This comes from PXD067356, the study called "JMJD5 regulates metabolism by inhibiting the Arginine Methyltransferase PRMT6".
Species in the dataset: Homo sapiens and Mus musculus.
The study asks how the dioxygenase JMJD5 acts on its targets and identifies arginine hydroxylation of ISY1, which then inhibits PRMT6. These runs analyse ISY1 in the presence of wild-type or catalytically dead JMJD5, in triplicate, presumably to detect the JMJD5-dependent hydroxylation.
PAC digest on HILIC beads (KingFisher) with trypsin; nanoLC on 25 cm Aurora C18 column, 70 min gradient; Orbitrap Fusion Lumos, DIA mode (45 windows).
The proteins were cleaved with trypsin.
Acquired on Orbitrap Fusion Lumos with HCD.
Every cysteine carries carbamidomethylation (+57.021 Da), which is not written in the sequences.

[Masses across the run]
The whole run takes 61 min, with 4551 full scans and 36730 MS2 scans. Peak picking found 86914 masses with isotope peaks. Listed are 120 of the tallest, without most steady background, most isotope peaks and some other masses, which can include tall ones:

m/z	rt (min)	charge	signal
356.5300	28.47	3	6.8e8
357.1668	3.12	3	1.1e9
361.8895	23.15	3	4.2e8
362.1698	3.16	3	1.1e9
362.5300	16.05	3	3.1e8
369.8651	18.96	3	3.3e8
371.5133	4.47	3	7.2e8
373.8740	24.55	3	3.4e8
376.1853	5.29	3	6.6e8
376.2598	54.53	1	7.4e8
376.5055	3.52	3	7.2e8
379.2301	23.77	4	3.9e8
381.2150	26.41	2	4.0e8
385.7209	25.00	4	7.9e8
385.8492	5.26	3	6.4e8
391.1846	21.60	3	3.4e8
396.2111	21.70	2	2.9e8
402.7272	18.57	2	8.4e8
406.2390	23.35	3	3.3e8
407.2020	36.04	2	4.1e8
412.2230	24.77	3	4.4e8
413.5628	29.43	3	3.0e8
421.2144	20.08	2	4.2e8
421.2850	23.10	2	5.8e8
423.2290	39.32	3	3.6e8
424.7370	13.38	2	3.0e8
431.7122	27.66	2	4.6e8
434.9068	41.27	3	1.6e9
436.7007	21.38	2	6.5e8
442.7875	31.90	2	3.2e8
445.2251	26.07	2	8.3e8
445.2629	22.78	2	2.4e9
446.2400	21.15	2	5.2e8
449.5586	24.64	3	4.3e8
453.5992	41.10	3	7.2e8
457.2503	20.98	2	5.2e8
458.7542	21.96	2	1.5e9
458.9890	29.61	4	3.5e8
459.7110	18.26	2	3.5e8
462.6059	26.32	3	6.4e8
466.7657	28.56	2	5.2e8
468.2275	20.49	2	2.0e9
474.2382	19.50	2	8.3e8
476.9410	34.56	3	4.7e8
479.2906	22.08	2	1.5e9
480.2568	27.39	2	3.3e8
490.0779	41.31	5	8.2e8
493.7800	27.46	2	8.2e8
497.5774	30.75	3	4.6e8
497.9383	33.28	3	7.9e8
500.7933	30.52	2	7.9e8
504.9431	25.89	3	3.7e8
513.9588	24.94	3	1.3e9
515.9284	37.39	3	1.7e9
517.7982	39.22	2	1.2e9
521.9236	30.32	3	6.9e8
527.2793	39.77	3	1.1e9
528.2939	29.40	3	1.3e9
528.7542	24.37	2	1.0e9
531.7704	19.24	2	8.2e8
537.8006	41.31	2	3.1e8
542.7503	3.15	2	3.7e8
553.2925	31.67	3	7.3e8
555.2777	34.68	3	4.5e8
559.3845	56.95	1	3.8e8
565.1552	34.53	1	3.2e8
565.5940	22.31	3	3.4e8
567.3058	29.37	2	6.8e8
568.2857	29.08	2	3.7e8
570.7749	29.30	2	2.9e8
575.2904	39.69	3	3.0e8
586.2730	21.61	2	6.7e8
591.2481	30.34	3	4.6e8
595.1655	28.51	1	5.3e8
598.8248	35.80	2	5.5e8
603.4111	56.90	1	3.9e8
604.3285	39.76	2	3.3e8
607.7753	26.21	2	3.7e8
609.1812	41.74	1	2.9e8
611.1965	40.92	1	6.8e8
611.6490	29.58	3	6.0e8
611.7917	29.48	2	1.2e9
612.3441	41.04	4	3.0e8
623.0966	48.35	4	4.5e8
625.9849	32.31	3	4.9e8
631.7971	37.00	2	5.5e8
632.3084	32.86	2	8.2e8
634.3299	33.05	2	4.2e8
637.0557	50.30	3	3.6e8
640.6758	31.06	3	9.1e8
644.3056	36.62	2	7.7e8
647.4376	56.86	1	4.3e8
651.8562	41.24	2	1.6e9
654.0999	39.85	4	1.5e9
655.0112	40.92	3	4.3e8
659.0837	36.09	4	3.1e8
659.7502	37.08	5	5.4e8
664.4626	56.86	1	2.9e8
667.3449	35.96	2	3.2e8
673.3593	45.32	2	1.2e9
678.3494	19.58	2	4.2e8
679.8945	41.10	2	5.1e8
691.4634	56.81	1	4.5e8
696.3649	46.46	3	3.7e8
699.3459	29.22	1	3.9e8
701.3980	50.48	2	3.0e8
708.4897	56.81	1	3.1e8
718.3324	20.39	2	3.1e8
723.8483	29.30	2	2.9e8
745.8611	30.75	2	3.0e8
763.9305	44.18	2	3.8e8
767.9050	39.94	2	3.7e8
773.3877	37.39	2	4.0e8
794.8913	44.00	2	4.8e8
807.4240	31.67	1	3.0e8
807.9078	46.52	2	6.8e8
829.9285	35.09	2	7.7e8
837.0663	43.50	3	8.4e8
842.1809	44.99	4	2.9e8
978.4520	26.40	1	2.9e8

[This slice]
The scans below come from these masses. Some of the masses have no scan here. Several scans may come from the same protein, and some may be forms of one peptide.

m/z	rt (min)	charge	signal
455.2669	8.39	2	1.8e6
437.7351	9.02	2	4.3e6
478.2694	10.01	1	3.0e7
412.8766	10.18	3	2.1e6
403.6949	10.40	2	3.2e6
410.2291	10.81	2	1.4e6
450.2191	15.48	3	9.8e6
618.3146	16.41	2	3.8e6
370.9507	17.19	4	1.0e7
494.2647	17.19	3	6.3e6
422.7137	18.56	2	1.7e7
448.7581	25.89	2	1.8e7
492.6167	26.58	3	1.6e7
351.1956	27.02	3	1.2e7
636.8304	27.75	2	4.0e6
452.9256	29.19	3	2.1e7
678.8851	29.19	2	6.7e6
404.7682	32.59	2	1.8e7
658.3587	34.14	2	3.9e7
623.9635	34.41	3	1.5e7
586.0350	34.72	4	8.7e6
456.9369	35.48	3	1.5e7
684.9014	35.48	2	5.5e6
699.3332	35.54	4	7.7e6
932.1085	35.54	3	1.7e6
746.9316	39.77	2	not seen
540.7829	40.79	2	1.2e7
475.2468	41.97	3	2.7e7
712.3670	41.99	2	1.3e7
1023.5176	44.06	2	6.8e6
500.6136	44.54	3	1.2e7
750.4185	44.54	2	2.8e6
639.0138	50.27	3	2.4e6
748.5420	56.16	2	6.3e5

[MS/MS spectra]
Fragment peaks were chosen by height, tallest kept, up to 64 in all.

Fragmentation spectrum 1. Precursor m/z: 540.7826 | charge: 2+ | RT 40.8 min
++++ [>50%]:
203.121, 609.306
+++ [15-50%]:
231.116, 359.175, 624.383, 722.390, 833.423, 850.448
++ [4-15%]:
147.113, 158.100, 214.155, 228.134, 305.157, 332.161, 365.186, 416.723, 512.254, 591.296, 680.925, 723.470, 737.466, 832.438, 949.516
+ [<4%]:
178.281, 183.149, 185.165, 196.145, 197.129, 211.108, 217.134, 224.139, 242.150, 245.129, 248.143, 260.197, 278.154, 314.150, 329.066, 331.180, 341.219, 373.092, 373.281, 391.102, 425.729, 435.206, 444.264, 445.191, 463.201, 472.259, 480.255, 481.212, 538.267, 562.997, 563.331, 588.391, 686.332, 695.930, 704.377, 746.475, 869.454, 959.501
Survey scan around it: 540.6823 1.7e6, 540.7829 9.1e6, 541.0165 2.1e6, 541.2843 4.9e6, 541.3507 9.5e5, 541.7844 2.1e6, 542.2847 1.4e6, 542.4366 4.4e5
Annotated peaks: [(147.11, "y1"), (203.12, "a2"), (214.16, "int. QI-CO"), (217.13, "int. PF-CO"), (228.13, "int. VQ"), (231.12, "b2"), (242.15, "int. QI"), (245.13, "int. PF"), (278.15, "y2"), (305.16, "y5²⁺"), (314.15, "int. PFS-H2O"), (331.18, "a3"), (332.16, "int. PFS"), (341.22, "int. VQI"), (359.18, "b3"), (365.19, "y3"), (416.72, "y7-H2O²⁺"), (425.73, "y7²⁺"), (444.26, "a4"), (463.20, "int. PFSM"), (472.26, "b4"), (512.25, "y4"), (591.30, "y5-H2O"), (609.31, "y5"), (704.38, "y6-H2O"), (722.39, "y6"), (832.44, "y7-H2O"), (833.42, "y7-NH3"), (850.45, "y7"), (949.52, "y8")]
Best hit: MVQIPFSMK
Match confidence: firm, 99%

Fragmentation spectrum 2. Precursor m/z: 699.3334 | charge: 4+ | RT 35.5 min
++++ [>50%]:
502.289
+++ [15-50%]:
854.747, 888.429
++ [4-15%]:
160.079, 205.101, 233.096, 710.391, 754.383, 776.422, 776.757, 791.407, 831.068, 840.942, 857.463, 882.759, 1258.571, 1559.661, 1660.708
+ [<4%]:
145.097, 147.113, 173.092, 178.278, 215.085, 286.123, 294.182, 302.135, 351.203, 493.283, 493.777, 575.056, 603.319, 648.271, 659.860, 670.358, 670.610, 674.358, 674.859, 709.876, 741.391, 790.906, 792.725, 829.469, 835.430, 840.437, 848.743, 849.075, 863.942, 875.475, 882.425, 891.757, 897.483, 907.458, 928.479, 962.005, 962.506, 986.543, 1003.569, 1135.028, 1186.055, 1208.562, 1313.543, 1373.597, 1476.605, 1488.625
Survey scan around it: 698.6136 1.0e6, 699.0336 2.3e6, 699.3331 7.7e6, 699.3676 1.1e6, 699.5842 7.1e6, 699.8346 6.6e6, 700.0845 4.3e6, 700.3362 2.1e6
Annotated peaks: [(145.10, "int. TA-CO"), (147.11, "y1"), (173.09, "int. TA"), (205.10, "a2"), (215.09, "b2-H2O"), (233.10, "b2"), (286.12, "b3-H2O"), (294.18, "y2"), (351.20, "y3"), (493.28, "y9-H2O²⁺"), (493.78, "y9-NH3²⁺"), (502.29, "y9²⁺"), (603.32, "y11²⁺"), (648.27, "b12-H2O²⁺"), (659.86, "y12²⁺"), (741.39, "y13²⁺"), (754.38, "y20³⁺"), (792.73, "y21³⁺"), (831.07, "y22³⁺"), (835.43, "y15²⁺"), (854.75, "y23³⁺"), (863.94, "y16²⁺"), (888.43, "y24³⁺"), (907.46, "y17²⁺"), (986.54, "y9-NH3"), (1003.57, "y9"), (1313.54, "b12"), (1476.61, "b13")]
Best hit: MTADDQRYSGSTYLSDPRLTANGFK
Match confidence: firm, 99%

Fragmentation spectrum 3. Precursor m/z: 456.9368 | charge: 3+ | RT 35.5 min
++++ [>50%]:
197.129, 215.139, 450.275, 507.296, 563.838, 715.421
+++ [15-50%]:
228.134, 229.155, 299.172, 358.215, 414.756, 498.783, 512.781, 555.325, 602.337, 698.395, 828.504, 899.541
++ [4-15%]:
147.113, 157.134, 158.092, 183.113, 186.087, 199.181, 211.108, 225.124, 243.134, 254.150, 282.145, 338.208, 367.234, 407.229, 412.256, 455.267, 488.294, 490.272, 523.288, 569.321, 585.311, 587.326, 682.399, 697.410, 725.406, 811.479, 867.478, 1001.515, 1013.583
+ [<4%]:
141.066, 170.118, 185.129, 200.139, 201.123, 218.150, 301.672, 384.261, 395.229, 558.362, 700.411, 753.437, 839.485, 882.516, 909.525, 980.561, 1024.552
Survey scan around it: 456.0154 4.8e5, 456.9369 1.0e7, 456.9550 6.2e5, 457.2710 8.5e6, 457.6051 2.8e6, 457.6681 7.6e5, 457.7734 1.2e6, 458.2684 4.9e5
Annotated peaks: [(147.11, "y1"), (157.13, "int. AI-CO"), (158.09, "int. NA-CO"), (185.13, "int. AI"), (186.09, "int. NA"), (200.14, "y2-H2O"), (201.12, "y2-NH3"), (215.14, "a2"), (218.15, "y2"), (225.12, "b2-H2O"), (228.13, "int. LN"), (243.13, "b2"), (299.17, "int. LNA"), (301.67, "y5²⁺"), (338.21, "b3-H2O"), (358.22, "y6²⁺"), (412.26, "int. ILNA"), (414.76, "y7²⁺"), (450.28, "y8²⁺"), (488.29, "y4"), (498.78, "y9-NH3²⁺"), (507.30, "y9²⁺"), (523.29, "b5-H2O"), (555.33, "y10-NH3²⁺"), (563.84, "y10²⁺"), (585.31, "y5-NH3"), (602.34, "y5"), (698.40, "y6-NH3"), (715.42, "y6"), (811.48, "y7-NH3"), (828.50, "y7"), (882.52, "y8-NH3"), (899.54, "y8"), (1013.58, "y9")]
Best hit: EILNAILNRNAK
Match confidence: firm, 99%

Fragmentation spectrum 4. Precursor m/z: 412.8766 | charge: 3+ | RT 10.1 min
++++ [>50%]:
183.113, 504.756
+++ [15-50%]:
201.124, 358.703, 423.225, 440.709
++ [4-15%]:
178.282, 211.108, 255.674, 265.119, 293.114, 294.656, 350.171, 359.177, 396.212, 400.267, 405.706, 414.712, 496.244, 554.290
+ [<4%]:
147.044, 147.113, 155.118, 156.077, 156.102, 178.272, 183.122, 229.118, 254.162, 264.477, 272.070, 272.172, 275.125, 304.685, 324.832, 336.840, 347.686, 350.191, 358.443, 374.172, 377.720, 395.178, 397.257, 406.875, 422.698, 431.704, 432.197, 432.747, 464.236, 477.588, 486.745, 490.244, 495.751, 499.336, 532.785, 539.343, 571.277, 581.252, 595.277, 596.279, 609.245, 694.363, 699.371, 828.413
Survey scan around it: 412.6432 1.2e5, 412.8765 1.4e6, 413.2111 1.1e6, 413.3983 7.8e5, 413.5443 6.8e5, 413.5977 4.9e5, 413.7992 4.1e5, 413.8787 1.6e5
Annotated peaks: [(147.11, "y1"), (201.12, "a2"), (211.11, "b2-H2O"), (229.12, "b2"), (254.16, "int. RP"), (265.12, "int. YE-CO"), (293.11, "int. YE"), (336.84, "y7³⁺"), (350.19, "y5-NH3²⁺"), (358.70, "y5²⁺"), (374.17, "b3-H2O"), (400.27, "y3"), (406.88, "precursor-H2O³⁺"), (414.71, "y6-NH3²⁺"), (423.23, "y6²⁺"), (495.75, "y7-H2O²⁺"), (496.24, "y7-NH3²⁺"), (504.76, "y7²⁺"), (539.34, "y4-NH3"), (554.29, "y8²⁺"), (609.25, "int. YECR"), (699.37, "y5-NH3"), (828.41, "y6-NH3")]
Best hit: EVYECRPRK
Match confidence: firm, 99%

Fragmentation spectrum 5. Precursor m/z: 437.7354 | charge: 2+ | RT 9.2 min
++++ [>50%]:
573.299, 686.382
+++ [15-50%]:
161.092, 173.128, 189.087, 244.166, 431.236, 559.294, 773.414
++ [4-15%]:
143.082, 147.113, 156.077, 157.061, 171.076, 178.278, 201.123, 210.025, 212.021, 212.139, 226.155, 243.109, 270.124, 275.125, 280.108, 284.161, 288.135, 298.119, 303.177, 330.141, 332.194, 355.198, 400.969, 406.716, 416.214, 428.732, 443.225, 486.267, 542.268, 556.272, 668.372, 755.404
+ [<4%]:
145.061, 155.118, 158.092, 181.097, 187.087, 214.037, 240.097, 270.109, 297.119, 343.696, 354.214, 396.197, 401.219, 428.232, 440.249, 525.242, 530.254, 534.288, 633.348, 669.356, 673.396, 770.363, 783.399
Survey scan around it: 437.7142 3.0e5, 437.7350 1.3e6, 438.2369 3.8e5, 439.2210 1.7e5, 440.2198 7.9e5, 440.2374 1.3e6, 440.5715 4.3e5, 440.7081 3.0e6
Annotated peaks: [(147.11, "y1"), (161.09, "a2"), (171.08, "b2-H2O"), (173.13, "int. SL-CO"), (189.09, "b2"), (201.12, "int. SL"), (226.16, "y2-H2O"), (243.11, "int. NQ"), (244.17, "y2"), (284.16, "b3-H2O"), (330.14, "int. SNQ"), (343.70, "y6²⁺"), (354.21, "y3-H2O"), (355.20, "y3-NH3"), (428.73, "precursor-H2O²⁺"), (443.23, "int. LSNQ"), (486.27, "y4"), (556.27, "y5-NH3"), (573.30, "y5"), (668.37, "y6-H2O"), (669.36, "y6-NH3"), (686.38, "y6"), (755.40, "y7-H2O"), (773.41, "y7")]
Best hit: TSLSNQPK
Match confidence: firm, 99%

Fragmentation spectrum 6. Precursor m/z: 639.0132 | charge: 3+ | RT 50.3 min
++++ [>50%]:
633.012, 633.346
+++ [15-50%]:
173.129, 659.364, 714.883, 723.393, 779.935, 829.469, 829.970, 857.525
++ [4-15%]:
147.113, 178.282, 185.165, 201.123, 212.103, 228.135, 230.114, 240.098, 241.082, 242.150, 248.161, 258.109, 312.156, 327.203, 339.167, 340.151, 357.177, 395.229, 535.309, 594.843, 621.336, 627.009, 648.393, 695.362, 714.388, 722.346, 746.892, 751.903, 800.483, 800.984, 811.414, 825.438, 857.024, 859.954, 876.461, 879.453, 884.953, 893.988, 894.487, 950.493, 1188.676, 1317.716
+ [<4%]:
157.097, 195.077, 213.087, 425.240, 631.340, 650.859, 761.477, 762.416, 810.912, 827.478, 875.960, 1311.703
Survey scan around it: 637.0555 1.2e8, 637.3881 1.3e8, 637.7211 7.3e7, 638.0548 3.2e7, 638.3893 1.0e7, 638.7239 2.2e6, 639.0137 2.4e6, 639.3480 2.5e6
Annotated peaks: [(147.11, "y1"), (230.11, "a2"), (240.10, "b2-H2O"), (241.08, "b2-NH3"), (242.15, "int. LQ"), (248.16, "y2"), (258.11, "b2"), (339.17, "b3-H2O"), (340.15, "b3-NH3"), (357.18, "b3"), (395.23, "y3"), (535.31, "y8-H2O²⁺"), (594.84, "y9²⁺"), (633.01, "precursor-H2O³⁺"), (633.35, "precursor-NH3³⁺"), (659.36, "y10²⁺"), (695.36, "b11-H2O²⁺"), (714.39, "y11-H2O²⁺"), (714.88, "y11-NH3²⁺"), (723.39, "y11²⁺"), (751.90, "b12-H2O²⁺"), (779.94, "y12²⁺"), (825.44, "b13-H2O²⁺"), (827.48, "y6"), (829.47, "y13²⁺"), (829.97, "y13²⁺ isotope"), (875.96, "b14-H2O²⁺"), (876.46, "b14-NH3²⁺"), (893.99, "y14²⁺"), (894.49, "y14²⁺ isotope"), (1188.68, "y9"), (1317.72, "y10")]
Best hit: QEVLQETFIRYIFTK
Match confidence: firm, 99%

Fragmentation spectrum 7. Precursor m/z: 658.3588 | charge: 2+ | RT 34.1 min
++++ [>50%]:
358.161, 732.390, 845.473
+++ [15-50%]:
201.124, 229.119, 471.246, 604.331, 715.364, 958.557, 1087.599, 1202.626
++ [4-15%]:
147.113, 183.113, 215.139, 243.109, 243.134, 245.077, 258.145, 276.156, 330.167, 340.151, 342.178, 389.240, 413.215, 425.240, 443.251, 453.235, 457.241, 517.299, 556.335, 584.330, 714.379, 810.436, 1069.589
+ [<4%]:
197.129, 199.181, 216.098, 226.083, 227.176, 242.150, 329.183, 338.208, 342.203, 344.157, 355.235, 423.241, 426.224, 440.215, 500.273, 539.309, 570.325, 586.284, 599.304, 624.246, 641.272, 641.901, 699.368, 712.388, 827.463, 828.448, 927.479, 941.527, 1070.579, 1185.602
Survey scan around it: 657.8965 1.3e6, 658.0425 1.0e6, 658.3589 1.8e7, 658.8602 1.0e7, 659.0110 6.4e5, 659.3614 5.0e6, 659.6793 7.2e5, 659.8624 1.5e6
Annotated peaks: [(147.11, "y1"), (199.18, "int. LL-CO"), (201.12, "a2"), (215.14, "int. EL-CO"), (216.10, "int. QS"), (227.18, "int. LL"), (229.12, "b2"), (242.15, "int. LQ"), (243.13, "int. EL"), (245.08, "int. DE"), (258.15, "y2-H2O"), (276.16, "y2"), (329.18, "int. LQS"), (330.17, "a3"), (340.15, "b3-H2O"), (344.16, "int. QSQ"), (355.24, "int. LLQ"), (358.16, "b3"), (389.24, "y3"), (423.24, "y7²⁺"), (443.25, "a4"), (453.24, "b4-H2O"), (457.24, "int. LQSQ"), (471.25, "b4"), (500.27, "y4-NH3"), (517.30, "y4"), (556.34, "a5"), (584.33, "b5"), (604.33, "y5"), (712.39, "b6"), (714.38, "y6-H2O"), (715.36, "y6-NH3"), (732.39, "y6"), (827.46, "y7-H2O"), (828.45, "y7-NH3"), (845.47, "y7"), (927.48, "b8"), (941.53, "y8-NH3"), (958.56, "y8"), (1069.59, "y9-H2O"), (1070.58, "y9-NH3"), (1087.60, "y9"), (1185.60, "y10-NH3"), (1202.63, "y10")]
Best hit: LDELLQSQIEK
Match confidence: firm, 99%

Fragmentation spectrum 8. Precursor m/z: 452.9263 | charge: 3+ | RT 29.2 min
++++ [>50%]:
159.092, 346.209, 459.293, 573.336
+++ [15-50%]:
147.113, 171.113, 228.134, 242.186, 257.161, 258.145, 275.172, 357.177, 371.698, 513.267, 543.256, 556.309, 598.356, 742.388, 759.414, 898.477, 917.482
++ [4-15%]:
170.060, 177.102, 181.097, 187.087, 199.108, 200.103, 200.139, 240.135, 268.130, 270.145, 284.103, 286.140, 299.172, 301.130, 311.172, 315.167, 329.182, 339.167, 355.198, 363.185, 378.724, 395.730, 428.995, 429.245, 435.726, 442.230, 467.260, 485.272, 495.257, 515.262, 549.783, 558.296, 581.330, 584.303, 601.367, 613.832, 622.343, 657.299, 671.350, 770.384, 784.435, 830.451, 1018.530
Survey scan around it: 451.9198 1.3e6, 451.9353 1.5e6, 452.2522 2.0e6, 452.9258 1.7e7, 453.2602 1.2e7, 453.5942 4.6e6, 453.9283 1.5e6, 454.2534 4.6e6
Annotated peaks: [(147.11, "y1"), (159.09, "immonium W"), (171.11, "int. PT-CO"), (181.10, "int. PT-H2O"), (199.11, "int. PT"), (200.10, "int. AQ"), (200.14, "int. NL-CO"), (228.13, "int. NL"), (242.19, "b2"), (257.16, "y2-H2O"), (258.15, "y2-NH3"), (268.13, "int. PTS-H2O"), (275.17, "y2"), (286.14, "int. PTS"), (299.17, "int. NLA"), (301.13, "int. WN"), (329.18, "y3-NH3"), (346.21, "y3"), (357.18, "int. PTSA"), (371.70, "y6-NH3²⁺"), (459.29, "y4"), (543.26, "int. PTSAW"), (549.78, "y10-NH3²⁺"), (556.31, "y5-NH3"), (558.30, "y10²⁺"), (573.34, "y5"), (581.33, "b6-NH3"), (598.36, "b6"), (613.83, "y11-NH3²⁺"), (622.34, "y11²⁺"), (657.30, "int. PTSAWN"), (742.39, "y6-NH3"), (759.41, "y6"), (784.44, "b7"), (830.45, "y7"), (898.48, "b8"), (917.48, "y8"), (1018.53, "y9")]
Best hit: IKPTSAWNLAQK
Match confidence: firm, 99%

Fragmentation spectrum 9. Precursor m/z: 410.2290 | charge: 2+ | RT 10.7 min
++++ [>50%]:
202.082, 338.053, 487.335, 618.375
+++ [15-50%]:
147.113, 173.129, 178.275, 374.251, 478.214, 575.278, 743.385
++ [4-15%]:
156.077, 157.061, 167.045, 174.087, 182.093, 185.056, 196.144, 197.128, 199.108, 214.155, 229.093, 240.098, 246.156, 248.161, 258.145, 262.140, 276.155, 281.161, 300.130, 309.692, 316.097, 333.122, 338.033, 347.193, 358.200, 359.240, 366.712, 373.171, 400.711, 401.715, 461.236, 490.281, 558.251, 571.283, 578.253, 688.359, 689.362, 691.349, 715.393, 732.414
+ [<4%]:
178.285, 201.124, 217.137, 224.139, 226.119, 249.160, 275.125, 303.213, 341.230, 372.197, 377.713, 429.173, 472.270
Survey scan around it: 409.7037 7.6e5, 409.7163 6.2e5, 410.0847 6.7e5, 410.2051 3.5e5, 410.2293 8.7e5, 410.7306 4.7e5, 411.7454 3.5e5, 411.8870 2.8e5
Annotated peaks: [(147.11, "y1"), (174.09, "a2"), (185.06, "b2-NH3"), (202.08, "b2"), (303.21, "y2"), (309.69, "y5²⁺"), (316.10, "b3-NH3"), (333.12, "b3"), (341.23, "int. LAR"), (358.20, "y6-NH3²⁺"), (366.71, "y6²⁺"), (374.25, "y3"), (401.72, "precursor-NH3²⁺"), (472.27, "int. MLAR"), (487.34, "y4"), (618.38, "y5"), (715.39, "y6-NH3"), (732.41, "y6")]
Best hit: SNMLARK
Match confidence: firm, 99%

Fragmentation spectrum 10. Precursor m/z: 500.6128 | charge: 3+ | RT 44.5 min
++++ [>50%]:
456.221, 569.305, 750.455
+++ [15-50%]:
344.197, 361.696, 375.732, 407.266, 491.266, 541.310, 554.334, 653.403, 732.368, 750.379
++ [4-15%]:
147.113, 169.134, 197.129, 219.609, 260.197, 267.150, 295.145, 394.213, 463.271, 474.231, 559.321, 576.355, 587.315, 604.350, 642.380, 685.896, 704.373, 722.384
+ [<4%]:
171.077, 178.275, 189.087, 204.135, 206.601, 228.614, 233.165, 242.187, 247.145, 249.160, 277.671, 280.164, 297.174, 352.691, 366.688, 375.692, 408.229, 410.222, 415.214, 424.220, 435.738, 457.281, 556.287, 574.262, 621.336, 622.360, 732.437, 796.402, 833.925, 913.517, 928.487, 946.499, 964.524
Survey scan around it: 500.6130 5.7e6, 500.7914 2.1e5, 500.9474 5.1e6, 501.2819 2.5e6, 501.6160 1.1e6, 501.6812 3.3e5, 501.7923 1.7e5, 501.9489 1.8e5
Annotated peaks: [(147.11, "y1"), (169.13, "int. PV-CO"), (189.09, "a2"), (197.13, "int. PV"), (204.14, "y3²⁺"), (228.61, "b4-H2O²⁺"), (242.19, "y2-H2O"), (247.15, "int. VF"), (260.20, "y2"), (267.15, "int. FF-CO"), (277.67, "y4²⁺"), (295.15, "int. FF"), (344.20, "int. PVF"), (366.69, "b6-H2O²⁺"), (375.69, "b6²⁺"), (375.73, "y6²⁺"), (394.21, "int. VFF"), (407.27, "y3"), (408.23, "int. FFL"), (415.21, "b7-H2O²⁺"), (424.22, "b7²⁺"), (456.22, "b4-H2O"), (474.23, "b4"), (491.27, "int. PVFF"), (554.33, "y4"), (559.32, "a5"), (569.31, "b5-H2O"), (587.32, "b5"), (604.35, "int. PVFFL"), (642.38, "y10²⁺"), (653.40, "y5"), (685.90, "y11²⁺"), (722.38, "a6"), (732.37, "b6-H2O"), (750.38, "b6"), (750.46, "y6"), (913.52, "y7"), (928.49, "b8-H2O"), (946.50, "b8")]
Best hit: ESTRLYPVFFLK
Match confidence: firm, 99%

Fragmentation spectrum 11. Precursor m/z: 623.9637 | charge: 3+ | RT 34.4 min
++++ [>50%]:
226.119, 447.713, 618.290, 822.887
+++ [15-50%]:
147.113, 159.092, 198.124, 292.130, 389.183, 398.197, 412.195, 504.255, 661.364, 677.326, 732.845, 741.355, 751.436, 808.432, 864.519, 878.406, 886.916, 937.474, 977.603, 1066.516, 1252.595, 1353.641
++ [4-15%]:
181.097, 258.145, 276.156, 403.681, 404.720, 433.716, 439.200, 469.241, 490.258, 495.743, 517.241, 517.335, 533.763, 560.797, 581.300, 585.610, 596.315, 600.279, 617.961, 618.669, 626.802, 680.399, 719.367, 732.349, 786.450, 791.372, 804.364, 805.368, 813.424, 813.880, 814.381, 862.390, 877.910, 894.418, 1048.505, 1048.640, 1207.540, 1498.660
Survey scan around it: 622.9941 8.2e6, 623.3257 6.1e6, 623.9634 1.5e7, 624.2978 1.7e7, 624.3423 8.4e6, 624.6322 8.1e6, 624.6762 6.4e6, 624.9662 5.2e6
Annotated peaks: [(147.11, "y1"), (159.09, "immonium W"), (198.12, "a2"), (226.12, "b2"), (258.15, "y2-H2O"), (276.16, "y2"), (292.13, "int. QY"), (389.18, "b3"), (404.72, "y7²⁺"), (469.24, "y8²⁺"), (517.24, "b4"), (533.76, "y9²⁺"), (600.28, "b5-H2O"), (617.96, "precursor-H2O³⁺"), (618.29, "b5"), (626.80, "y10²⁺"), (661.36, "y6"), (677.33, "y11²⁺"), (732.35, "y12-H2O²⁺"), (732.85, "y12-NH3²⁺"), (741.36, "y12²⁺"), (804.36, "b6"), (808.43, "y7"), (813.88, "y13-H2O²⁺"), (814.38, "y13-NH3²⁺"), (822.89, "y13²⁺"), (862.39, "b14²⁺"), (877.91, "y14-H2O²⁺"), (878.41, "y14-NH3²⁺"), (886.92, "y14²⁺"), (937.47, "y8"), (1048.51, "y9-H2O"), (1066.52, "y9"), (1252.60, "y10"), (1353.64, "y11")]
Best hit: PQYQTWEEFSRAAEK
Match confidence: firm, 99%
Probable co-eluting peptide: NGQTREHALLAYTLGVK (3+), giving y5 517.34, y6 680.40, y7 751.44, y8 864.52, b8 894.42, y9 977.60, y10 1048.64

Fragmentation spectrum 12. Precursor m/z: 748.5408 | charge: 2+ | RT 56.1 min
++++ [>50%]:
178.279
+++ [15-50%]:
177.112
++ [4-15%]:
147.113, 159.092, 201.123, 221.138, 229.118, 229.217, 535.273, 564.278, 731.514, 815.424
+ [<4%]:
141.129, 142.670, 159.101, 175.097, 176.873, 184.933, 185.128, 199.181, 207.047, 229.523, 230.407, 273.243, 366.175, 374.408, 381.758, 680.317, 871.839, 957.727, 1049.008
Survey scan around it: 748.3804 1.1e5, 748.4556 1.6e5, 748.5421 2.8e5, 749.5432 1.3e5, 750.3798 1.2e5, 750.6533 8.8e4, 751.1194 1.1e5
Annotated peaks: -
Best hit: no reliable match

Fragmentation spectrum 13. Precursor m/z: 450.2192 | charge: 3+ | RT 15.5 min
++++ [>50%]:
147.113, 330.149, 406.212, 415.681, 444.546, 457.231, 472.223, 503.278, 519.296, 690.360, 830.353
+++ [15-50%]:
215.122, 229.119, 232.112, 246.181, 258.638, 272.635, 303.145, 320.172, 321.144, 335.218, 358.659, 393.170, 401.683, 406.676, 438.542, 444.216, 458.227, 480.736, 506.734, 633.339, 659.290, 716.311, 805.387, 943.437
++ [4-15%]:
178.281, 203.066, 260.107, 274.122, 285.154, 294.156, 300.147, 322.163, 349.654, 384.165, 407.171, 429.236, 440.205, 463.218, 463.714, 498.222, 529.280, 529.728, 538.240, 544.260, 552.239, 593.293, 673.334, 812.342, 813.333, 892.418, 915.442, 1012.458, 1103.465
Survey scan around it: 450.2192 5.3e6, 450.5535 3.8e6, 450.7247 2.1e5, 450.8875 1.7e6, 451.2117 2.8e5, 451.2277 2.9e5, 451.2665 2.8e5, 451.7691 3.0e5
Annotated peaks: [(147.11, "y1"), (203.07, "int. SD"), (229.12, "b3²⁺"), (232.11, "int. CV-CO"), (246.18, "y2"), (260.11, "int. CV"), (272.64, "b4²⁺"), (274.12, "int. LC"), (285.15, "int. GNL"), (303.15, "b2-NH3"), (320.17, "b2"), (321.14, "b5-H2O²⁺"), (330.15, "b5²⁺"), (349.65, "b6-H2O²⁺"), (358.66, "b6²⁺"), (406.21, "y3"), (406.68, "b7-H2O²⁺"), (407.17, "b7-NH3²⁺"), (415.68, "b7²⁺"), (429.24, "a3"), (440.21, "b3-NH3"), (444.22, "precursor-H2O³⁺"), (444.55, "precursor-NH3³⁺"), (457.23, "b3"), (463.22, "b8-H2O²⁺"), (463.71, "b8-NH3²⁺"), (472.22, "b8²⁺"), (506.73, "y9-NH3²⁺"), (519.30, "y4"), (544.26, "b4"), (552.24, "b9²⁺"), (593.29, "y10²⁺"), (633.34, "y5"), (659.29, "b5"), (673.33, "y6-NH3"), (690.36, "y6"), (716.31, "b6"), (805.39, "y7"), (812.34, "b7-H2O"), (813.33, "b7-NH3"), (830.35, "b7"), (892.42, "y8"), (915.44, "a8"), (943.44, "b8"), (1012.46, "y9-NH3"), (1103.47, "b9")]
Best hit: YRHSDGNLCVK
Match confidence: firm, 99%

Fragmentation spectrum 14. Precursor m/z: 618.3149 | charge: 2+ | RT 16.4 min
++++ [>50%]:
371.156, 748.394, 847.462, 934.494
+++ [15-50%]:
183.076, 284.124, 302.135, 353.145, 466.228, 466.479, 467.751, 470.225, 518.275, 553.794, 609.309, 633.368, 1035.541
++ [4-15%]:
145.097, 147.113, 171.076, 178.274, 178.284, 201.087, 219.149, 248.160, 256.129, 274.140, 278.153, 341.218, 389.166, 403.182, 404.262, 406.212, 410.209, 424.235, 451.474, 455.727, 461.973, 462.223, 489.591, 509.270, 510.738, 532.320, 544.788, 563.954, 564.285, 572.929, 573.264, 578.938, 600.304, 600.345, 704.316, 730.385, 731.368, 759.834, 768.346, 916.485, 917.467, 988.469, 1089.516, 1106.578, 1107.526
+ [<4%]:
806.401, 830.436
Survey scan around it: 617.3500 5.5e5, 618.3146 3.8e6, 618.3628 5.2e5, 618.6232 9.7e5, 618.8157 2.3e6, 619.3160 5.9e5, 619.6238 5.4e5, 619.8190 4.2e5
Annotated peaks: [(147.11, "y1"), (183.08, "b2-H2O"), (201.09, "b2"), (248.16, "y2"), (274.14, "a3"), (284.12, "b3-H2O"), (302.14, "b3"), (371.16, "b4-H2O"), (389.17, "b4"), (403.18, "int. TSVD"), (404.26, "y3"), (424.24, "y7²⁺"), (467.75, "y8²⁺"), (470.23, "b5-H2O"), (509.27, "y9-H2O²⁺"), (518.28, "y9²⁺"), (532.32, "y4"), (544.79, "y10-H2O²⁺"), (553.79, "y10²⁺"), (609.31, "precursor-H2O²⁺"), (633.37, "y5"), (704.32, "b7"), (730.39, "y6-H2O"), (731.37, "y6-NH3"), (748.39, "y6"), (830.44, "y7-NH3"), (847.46, "y7"), (916.49, "y8-H2O"), (917.47, "y8-NH3"), (934.49, "y8"), (988.47, "b9"), (1035.54, "y9"), (1089.52, "b10"), (1106.58, "y10")]
Best hit: (+42.01)-SATSVDTQRTK
Match confidence: firm, 99%

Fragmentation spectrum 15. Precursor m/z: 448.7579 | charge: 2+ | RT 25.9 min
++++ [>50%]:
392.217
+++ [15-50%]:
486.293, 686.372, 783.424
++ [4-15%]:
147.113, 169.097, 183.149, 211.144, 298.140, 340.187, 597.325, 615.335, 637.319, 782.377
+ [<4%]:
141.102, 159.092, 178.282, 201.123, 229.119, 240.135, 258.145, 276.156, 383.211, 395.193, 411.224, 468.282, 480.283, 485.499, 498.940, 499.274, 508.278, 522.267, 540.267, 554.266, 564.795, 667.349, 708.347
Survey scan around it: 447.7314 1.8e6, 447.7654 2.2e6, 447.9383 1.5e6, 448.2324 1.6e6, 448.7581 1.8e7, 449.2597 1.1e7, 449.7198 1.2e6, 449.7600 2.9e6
Annotated peaks: [(141.10, "int. PA-CO"), (147.11, "y1"), (169.10, "int. PA"), (183.15, "a2"), (211.14, "b2"), (258.15, "y2-H2O"), (276.16, "y2"), (298.14, "int. PAE"), (340.19, "int. EPL"), (383.21, "y7-H2O²⁺"), (392.22, "y7²⁺"), (395.19, "int. PAEP"), (411.22, "b4"), (468.28, "y4-H2O"), (480.28, "a5"), (486.29, "y4"), (508.28, "b5"), (597.33, "y5-H2O"), (615.34, "y5"), (637.32, "int. PAEPLE"), (686.37, "y6"), (783.42, "y7")]
Best hit: LPAEPLEK
Match confidence: firm, 99%

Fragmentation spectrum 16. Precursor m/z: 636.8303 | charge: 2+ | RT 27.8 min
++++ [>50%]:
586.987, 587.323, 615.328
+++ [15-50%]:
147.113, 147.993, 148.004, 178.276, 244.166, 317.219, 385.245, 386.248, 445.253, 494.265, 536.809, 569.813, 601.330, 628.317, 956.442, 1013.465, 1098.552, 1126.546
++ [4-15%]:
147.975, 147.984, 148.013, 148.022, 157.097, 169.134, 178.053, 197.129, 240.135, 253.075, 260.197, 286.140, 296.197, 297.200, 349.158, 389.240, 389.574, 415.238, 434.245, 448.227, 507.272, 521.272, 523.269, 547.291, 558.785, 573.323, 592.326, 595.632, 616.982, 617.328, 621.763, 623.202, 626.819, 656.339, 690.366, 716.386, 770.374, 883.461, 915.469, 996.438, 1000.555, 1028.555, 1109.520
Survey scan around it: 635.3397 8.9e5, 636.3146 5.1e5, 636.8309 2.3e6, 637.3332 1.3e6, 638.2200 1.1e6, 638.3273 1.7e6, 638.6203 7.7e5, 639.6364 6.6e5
Annotated peaks: [(147.11, "y1"), (157.10, "b1"), (260.20, "y2"), (286.14, "b2"), (317.22, "y3"), (494.27, "y9²⁺"), (558.79, "y10²⁺"), (617.33, "y6"), (628.32, "precursor-NH3²⁺"), (656.34, "b5"), (770.37, "b6"), (956.44, "b8"), (996.44, "b9-NH3"), (1013.47, "b9"), (1098.55, "y10-H2O"), (1109.52, "b10-NH3"), (1126.55, "b10")]
Best hit: (+43.01)-IEVRDNGEGIK
Match confidence: good, 85%

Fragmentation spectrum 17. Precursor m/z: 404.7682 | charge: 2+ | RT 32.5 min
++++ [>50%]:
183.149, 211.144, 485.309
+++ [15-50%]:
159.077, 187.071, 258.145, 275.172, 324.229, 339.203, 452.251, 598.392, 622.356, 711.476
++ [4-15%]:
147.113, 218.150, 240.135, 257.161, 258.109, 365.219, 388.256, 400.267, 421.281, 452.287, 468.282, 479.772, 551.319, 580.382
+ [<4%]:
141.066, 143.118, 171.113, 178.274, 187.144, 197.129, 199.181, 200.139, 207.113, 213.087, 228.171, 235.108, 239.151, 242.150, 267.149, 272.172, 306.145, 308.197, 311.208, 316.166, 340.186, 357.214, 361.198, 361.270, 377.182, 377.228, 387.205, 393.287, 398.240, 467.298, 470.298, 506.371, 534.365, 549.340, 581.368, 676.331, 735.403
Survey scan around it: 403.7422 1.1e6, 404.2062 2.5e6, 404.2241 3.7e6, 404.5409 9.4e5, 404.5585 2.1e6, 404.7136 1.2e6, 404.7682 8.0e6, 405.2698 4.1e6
Annotated peaks: [(147.11, "y1"), (183.15, "a2"), (211.14, "b2"), (242.15, "int. LQ"), (257.16, "y2-H2O"), (258.15, "y2-NH3"), (275.17, "y2"), (324.23, "b3"), (339.20, "int. PLQ"), (388.26, "y3"), (393.29, "a4"), (421.28, "b4"), (452.29, "int. IPLQ"), (467.30, "y4-H2O"), (468.28, "y4-NH3"), (485.31, "y4"), (506.37, "a5"), (534.37, "b5"), (581.37, "y5-NH3"), (598.39, "y5"), (711.48, "y6")]
Best hit: PLIPLQK
Match confidence: good, 90%

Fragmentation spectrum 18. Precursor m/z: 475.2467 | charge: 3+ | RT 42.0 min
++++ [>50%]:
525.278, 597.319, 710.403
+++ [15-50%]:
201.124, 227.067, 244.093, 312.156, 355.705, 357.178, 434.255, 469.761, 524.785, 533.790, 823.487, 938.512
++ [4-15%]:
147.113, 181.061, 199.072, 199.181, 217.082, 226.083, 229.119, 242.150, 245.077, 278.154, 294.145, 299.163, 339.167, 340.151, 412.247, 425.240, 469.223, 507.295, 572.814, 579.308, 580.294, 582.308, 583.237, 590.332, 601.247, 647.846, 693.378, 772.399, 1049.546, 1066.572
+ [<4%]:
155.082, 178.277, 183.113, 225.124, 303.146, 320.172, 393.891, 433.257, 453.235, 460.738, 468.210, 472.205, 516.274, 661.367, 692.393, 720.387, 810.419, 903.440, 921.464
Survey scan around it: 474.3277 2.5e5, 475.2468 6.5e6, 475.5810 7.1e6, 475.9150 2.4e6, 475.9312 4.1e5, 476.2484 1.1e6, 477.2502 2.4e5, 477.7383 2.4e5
Annotated peaks: [(147.11, "y1"), (201.12, "int. DI-CO"), (217.08, "a2"), (227.07, "b2-H2O"), (229.12, "int. DI"), (242.15, "int. IQ"), (244.09, "int. QD"), (245.08, "b2"), (278.15, "y2"), (299.16, "y4²⁺"), (320.17, "int. YR"), (340.15, "b3-H2O"), (355.71, "y5²⁺"), (357.18, "int. DIQ"), (393.89, "y9³⁺"), (412.25, "y6²⁺"), (433.26, "int. IYR"), (434.26, "y3"), (468.21, "b4-H2O"), (469.76, "y7²⁺"), (472.21, "int. DIQD"), (524.79, "y8-H2O²⁺"), (525.28, "y8-NH3²⁺"), (533.79, "y8²⁺"), (579.31, "y4-H2O"), (580.29, "y4-NH3"), (583.24, "b5-H2O"), (590.33, "y9²⁺"), (597.32, "y4"), (601.25, "b5"), (647.85, "y10²⁺"), (693.38, "y5-NH3"), (710.40, "y5"), (823.49, "y6"), (938.51, "y7"), (1049.55, "y8-NH3"), (1066.57, "y8")]
Best hit: EDIQDIIYRMK
Match confidence: firm, 99%

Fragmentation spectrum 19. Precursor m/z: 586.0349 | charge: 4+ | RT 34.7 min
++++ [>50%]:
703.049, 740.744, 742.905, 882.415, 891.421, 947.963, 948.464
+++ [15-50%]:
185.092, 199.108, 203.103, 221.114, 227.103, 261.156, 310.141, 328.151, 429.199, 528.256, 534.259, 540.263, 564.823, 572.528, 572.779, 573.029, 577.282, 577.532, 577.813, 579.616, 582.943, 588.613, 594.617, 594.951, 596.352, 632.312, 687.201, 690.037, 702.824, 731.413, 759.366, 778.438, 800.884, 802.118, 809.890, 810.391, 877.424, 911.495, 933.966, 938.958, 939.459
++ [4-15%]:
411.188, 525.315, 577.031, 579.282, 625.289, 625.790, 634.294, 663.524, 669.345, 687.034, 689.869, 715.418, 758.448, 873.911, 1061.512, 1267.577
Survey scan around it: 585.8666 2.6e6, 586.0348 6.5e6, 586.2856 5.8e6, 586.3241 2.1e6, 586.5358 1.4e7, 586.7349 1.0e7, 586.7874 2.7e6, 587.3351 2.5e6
Annotated peaks: [(203.10, "y2-H2O"), (221.11, "y2"), (310.14, "int. PET-H2O"), (328.15, "int. PET"), (429.20, "y4-H2O"), (540.26, "b13³⁺"), (594.62, "b14³⁺"), (594.95, "b14³⁺ isotope"), (625.29, "b10-H2O²⁺"), (625.79, "b10-H2O²⁺ isotope"), (632.31, "b15³⁺"), (634.29, "b10²⁺"), (702.82, "b11²⁺"), (759.37, "b12²⁺"), (800.88, "b13-H2O²⁺"), (809.89, "b13²⁺"), (810.39, "b13²⁺ isotope"), (882.42, "b14-H2O²⁺"), (891.42, "b14²⁺"), (938.96, "b15-H2O²⁺"), (939.46, "b15-NH3²⁺"), (947.96, "b15²⁺"), (948.46, "b15²⁺ isotope"), (1267.58, "b10")]
Best hit: ECVHGRPFFHHLTYLPETT
Match confidence: good, 90%

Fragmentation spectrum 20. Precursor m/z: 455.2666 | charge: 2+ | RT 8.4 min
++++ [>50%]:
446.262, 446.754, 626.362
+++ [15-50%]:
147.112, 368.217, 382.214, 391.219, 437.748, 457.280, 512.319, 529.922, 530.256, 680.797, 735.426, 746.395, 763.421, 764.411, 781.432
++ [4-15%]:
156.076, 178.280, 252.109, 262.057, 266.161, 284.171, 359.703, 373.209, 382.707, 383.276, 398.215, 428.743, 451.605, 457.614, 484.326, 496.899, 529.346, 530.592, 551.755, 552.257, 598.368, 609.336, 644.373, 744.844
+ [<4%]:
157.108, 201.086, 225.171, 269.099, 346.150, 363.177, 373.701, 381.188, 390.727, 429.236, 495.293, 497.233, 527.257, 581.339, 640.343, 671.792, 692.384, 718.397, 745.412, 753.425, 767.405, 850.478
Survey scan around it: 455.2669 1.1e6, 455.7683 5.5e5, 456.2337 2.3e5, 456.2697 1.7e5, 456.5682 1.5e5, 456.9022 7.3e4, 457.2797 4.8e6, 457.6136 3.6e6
Annotated peaks: [(147.11, "y1"), (252.11, "int. NH"), (266.16, "y2-H2O"), (284.17, "y2"), (373.21, "b6-H2O²⁺"), (373.70, "b6-NH3²⁺"), (381.19, "y3-NH3"), (382.21, "b6²⁺"), (383.28, "b3"), (398.22, "y3"), (446.26, "precursor-H2O²⁺"), (446.75, "precursor-NH3²⁺"), (484.33, "a4"), (495.29, "b4-NH3"), (512.32, "b4"), (527.26, "y4"), (598.37, "a5"), (609.34, "b5-NH3"), (626.36, "b5"), (640.34, "y5"), (735.43, "a6"), (745.41, "b6-H2O"), (746.40, "b6-NH3"), (753.43, "y6"), (763.42, "b6")]
Best hit: RLLENHK
Match confidence: firm, 99%

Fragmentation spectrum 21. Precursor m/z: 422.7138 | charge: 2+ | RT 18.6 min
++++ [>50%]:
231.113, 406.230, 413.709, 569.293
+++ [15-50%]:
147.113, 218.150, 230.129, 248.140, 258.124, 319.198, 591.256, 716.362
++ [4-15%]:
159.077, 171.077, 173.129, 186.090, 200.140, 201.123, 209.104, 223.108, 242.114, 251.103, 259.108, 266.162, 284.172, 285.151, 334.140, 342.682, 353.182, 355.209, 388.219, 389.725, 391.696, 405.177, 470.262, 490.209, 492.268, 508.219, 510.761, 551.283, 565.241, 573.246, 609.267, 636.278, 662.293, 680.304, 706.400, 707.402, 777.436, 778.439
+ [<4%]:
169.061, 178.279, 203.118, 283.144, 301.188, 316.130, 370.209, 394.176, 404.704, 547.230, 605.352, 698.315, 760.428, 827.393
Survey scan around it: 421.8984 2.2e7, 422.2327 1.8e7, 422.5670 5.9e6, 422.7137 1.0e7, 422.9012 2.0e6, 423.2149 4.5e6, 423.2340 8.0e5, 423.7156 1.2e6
Annotated peaks: [(147.11, "y1"), (200.14, "y2-H2O"), (201.12, "y2-NH3"), (218.15, "y2"), (223.11, "int. YS-CO"), (248.14, "a2"), (251.10, "int. YS"), (258.12, "b2-H2O"), (259.11, "b2-NH3"), (285.15, "y5²⁺"), (301.19, "y3-H2O"), (319.20, "y3"), (388.22, "y4-H2O"), (406.23, "y4"), (413.71, "precursor-H2O²⁺"), (508.22, "b4-H2O"), (551.28, "y5-H2O"), (569.29, "y5"), (609.27, "b5-H2O"), (680.30, "b6-H2O"), (698.32, "b6"), (716.36, "y6")]
Best hit: QFYSTAK
Match confidence: firm, 99%
Probable co-eluting peptide: TGQSLATLHAHK (3+), giving b2 159.08, y2 284.17, y3 355.21, y4 492.27, y5 605.35, y6 706.40, y7 777.44

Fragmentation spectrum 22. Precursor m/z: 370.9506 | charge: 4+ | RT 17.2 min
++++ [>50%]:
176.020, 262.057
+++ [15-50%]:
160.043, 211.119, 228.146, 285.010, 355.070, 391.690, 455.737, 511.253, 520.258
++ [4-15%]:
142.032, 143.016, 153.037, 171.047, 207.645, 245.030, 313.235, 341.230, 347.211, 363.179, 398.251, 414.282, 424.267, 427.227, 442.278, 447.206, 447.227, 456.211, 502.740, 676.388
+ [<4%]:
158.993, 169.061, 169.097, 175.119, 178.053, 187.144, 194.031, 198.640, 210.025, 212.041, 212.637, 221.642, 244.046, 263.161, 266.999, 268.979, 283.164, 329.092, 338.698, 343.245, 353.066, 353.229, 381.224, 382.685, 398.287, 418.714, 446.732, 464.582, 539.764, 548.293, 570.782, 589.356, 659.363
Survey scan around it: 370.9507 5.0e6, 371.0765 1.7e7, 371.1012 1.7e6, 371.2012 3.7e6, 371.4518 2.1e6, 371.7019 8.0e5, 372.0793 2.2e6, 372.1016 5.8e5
Annotated peaks: [(211.12, "b2-NH3"), (212.64, "b4-H2O²⁺"), (221.64, "b4²⁺"), (228.15, "b2"), (313.24, "a3"), (338.70, "y5-NH3²⁺"), (341.23, "b3"), (347.21, "y5²⁺"), (414.28, "a4"), (418.71, "y6-NH3²⁺"), (424.27, "b4-H2O"), (427.23, "y6²⁺"), (442.28, "b4"), (446.73, "y7-H2O²⁺"), (447.23, "y7-NH3²⁺"), (455.74, "y7²⁺"), (511.25, "y8-H2O²⁺"), (520.26, "y8²⁺"), (570.78, "y9²⁺"), (589.36, "y4-NH3"), (676.39, "y5-NH3")]
Best hit: ARLTEGCSFRRK
Match confidence: firm, 99%

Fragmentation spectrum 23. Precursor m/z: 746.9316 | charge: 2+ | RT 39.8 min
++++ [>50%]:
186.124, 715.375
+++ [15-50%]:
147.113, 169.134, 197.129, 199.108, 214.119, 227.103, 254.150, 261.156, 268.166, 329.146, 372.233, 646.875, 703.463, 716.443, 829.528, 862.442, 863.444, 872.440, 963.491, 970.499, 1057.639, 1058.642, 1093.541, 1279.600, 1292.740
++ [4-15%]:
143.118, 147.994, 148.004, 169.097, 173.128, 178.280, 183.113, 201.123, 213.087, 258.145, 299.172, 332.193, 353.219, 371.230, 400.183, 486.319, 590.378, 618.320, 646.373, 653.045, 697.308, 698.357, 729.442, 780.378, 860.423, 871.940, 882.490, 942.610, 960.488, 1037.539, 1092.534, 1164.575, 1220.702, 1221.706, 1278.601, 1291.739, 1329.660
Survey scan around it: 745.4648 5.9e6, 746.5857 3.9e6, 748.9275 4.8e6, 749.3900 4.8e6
Annotated peaks: [(147.11, "y1"), (173.13, "a2"), (183.11, "b2-H2O"), (201.12, "b2"), (254.15, "b3-H2O"), (646.37, "y11²⁺"), (646.88, "y11²⁺ isotope"), (716.44, "y6"), (829.53, "y7"), (863.44, "b8"), (942.61, "y8"), (1057.64, "y9"), (1058.64, "y9 isotope"), (1220.70, "y10"), (1221.71, "y10 isotope"), (1291.74, "y11"), (1292.74, "y11 isotope")]
Best hit: VTAYDLLSNRVIK isolated at M+1
Match confidence: firm, 99%

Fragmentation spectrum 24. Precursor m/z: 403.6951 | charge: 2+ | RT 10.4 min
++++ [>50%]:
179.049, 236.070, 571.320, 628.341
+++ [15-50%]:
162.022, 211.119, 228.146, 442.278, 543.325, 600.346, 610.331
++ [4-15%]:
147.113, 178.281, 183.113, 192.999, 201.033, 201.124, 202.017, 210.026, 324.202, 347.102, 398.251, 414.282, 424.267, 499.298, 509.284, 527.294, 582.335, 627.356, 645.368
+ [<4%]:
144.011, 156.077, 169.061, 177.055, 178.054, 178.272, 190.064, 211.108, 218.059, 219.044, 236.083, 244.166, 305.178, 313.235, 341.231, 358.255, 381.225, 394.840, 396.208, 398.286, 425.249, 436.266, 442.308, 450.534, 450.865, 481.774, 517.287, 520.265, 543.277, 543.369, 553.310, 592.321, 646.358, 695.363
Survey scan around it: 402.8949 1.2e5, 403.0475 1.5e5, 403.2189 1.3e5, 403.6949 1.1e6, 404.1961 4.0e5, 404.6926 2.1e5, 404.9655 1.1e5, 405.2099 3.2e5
Against scan 22, this peptide measures about 674.40 Da lighter. Recurring here: scan 22's b2, b3 and b4.
Annotated peaks: [(179.05, "y1"), (211.12, "b2-NH3"), (218.06, "y2-H2O"), (228.15, "b2"), (236.07, "y2"), (313.24, "a3"), (324.20, "b3-NH3"), (341.23, "b3"), (347.10, "y3-H2O"), (414.28, "a4"), (424.27, "b4-H2O"), (425.25, "b4-NH3"), (442.28, "b4"), (543.33, "a5"), (553.31, "b5-H2O"), (571.32, "b5"), (600.35, "a6"), (610.33, "b6-H2O"), (628.34, "b6")]
Best hit: ARLTEGC
Match confidence: firm, 98%

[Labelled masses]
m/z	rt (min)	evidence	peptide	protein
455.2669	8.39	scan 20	RLLENHK	PMS1
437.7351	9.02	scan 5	TSLSNQPK	PMS1
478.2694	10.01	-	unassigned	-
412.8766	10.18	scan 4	EVYECRPRK	PMS1
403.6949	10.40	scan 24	ARLTEGC	RPS27 (or a close relative)
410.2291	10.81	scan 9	SNMLARK	DMXL2
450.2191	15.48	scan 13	YRHSDGNLCVK	SRP9
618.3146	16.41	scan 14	(+42.01)-SATSVDTQRTK	YTHDF1
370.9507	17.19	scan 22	ARLTEGCSFRRK	RPS27 (or a close relative)
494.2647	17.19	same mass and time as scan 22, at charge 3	ARLTEGCSFRRK	RPS27 (or a close relative)
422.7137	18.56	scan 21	QFYSTAK	PMS1
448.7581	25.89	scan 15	LPAEPLEK	PMS1
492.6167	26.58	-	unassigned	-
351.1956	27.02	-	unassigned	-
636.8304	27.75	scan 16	(+43.01)-IEVRDNGEGIK	PMS1
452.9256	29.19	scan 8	IKPTSAWNLAQK	PMS1
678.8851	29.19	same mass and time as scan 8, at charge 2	IKPTSAWNLAQK	PMS1
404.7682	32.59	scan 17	PLIPLQK	-
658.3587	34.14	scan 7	LDELLQSQIEK	PMS1
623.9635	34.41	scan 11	PQYQTWEEFSRAAEK	SRP9
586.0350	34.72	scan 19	ECVHGRPFFHHLTYLPETT	PMS1
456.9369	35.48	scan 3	EILNAILNRNAK	PMS1
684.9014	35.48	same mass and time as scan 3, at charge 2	EILNAILNRNAK	PMS1
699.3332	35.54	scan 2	MTADDQRYSGSTYLSDPRLTANGFK	PMS1
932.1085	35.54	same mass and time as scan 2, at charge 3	MTADDQRYSGSTYLSDPRLTANGFK	PMS1
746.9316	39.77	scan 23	VTAYDLLSNRVIK isolated at M+1	PMS1
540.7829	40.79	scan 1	MVQIPFSMK	PMS1
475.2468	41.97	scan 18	EDIQDIIYRMK	PMS1
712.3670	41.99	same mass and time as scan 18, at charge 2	EDIQDIIYRMK	PMS1
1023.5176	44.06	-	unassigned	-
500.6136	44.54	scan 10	ESTRLYPVFFLK	PMS1
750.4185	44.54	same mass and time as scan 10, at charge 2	ESTRLYPVFFLK	PMS1
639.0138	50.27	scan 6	QEVLQETFIRYIFTK	DMXL2
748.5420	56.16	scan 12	unassigned	-

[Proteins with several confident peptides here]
- Scans 1, 2, 3, 4, 5, 7, 8, 10, 15, 16, 18, 19, 20, 21 and 23: 15 peptides of PMS1 protein homolog 1 (PMS1, P54277). These scans cover residues 52-62, 157-163, 287-298, 560-572, 654-665, 670-688, 696-704, 760-774, 795-819, 852-872, 895-905 and 914-932 of its 932 residues.
- Scans 6 and 9: 2 peptides of DmX-like protein 2 (DMXL2, Q8TDJ6). These scans cover residues 1303-1309 and 2621-2635 of its 3036 residues.
- Scans 11 and 13: 2 peptides of Signal recognition particle 9 kDa protein (SRP9, P49458). These scans cover residues 2-16 and 31-41 of its 86 residues.
- Scans 22 and 24: 2 peptides of Small ribosomal subunit protein eS27 (RPS27, P42677). These scans cover residues 71-82 of its 84 residues. Each could also come from a close relative.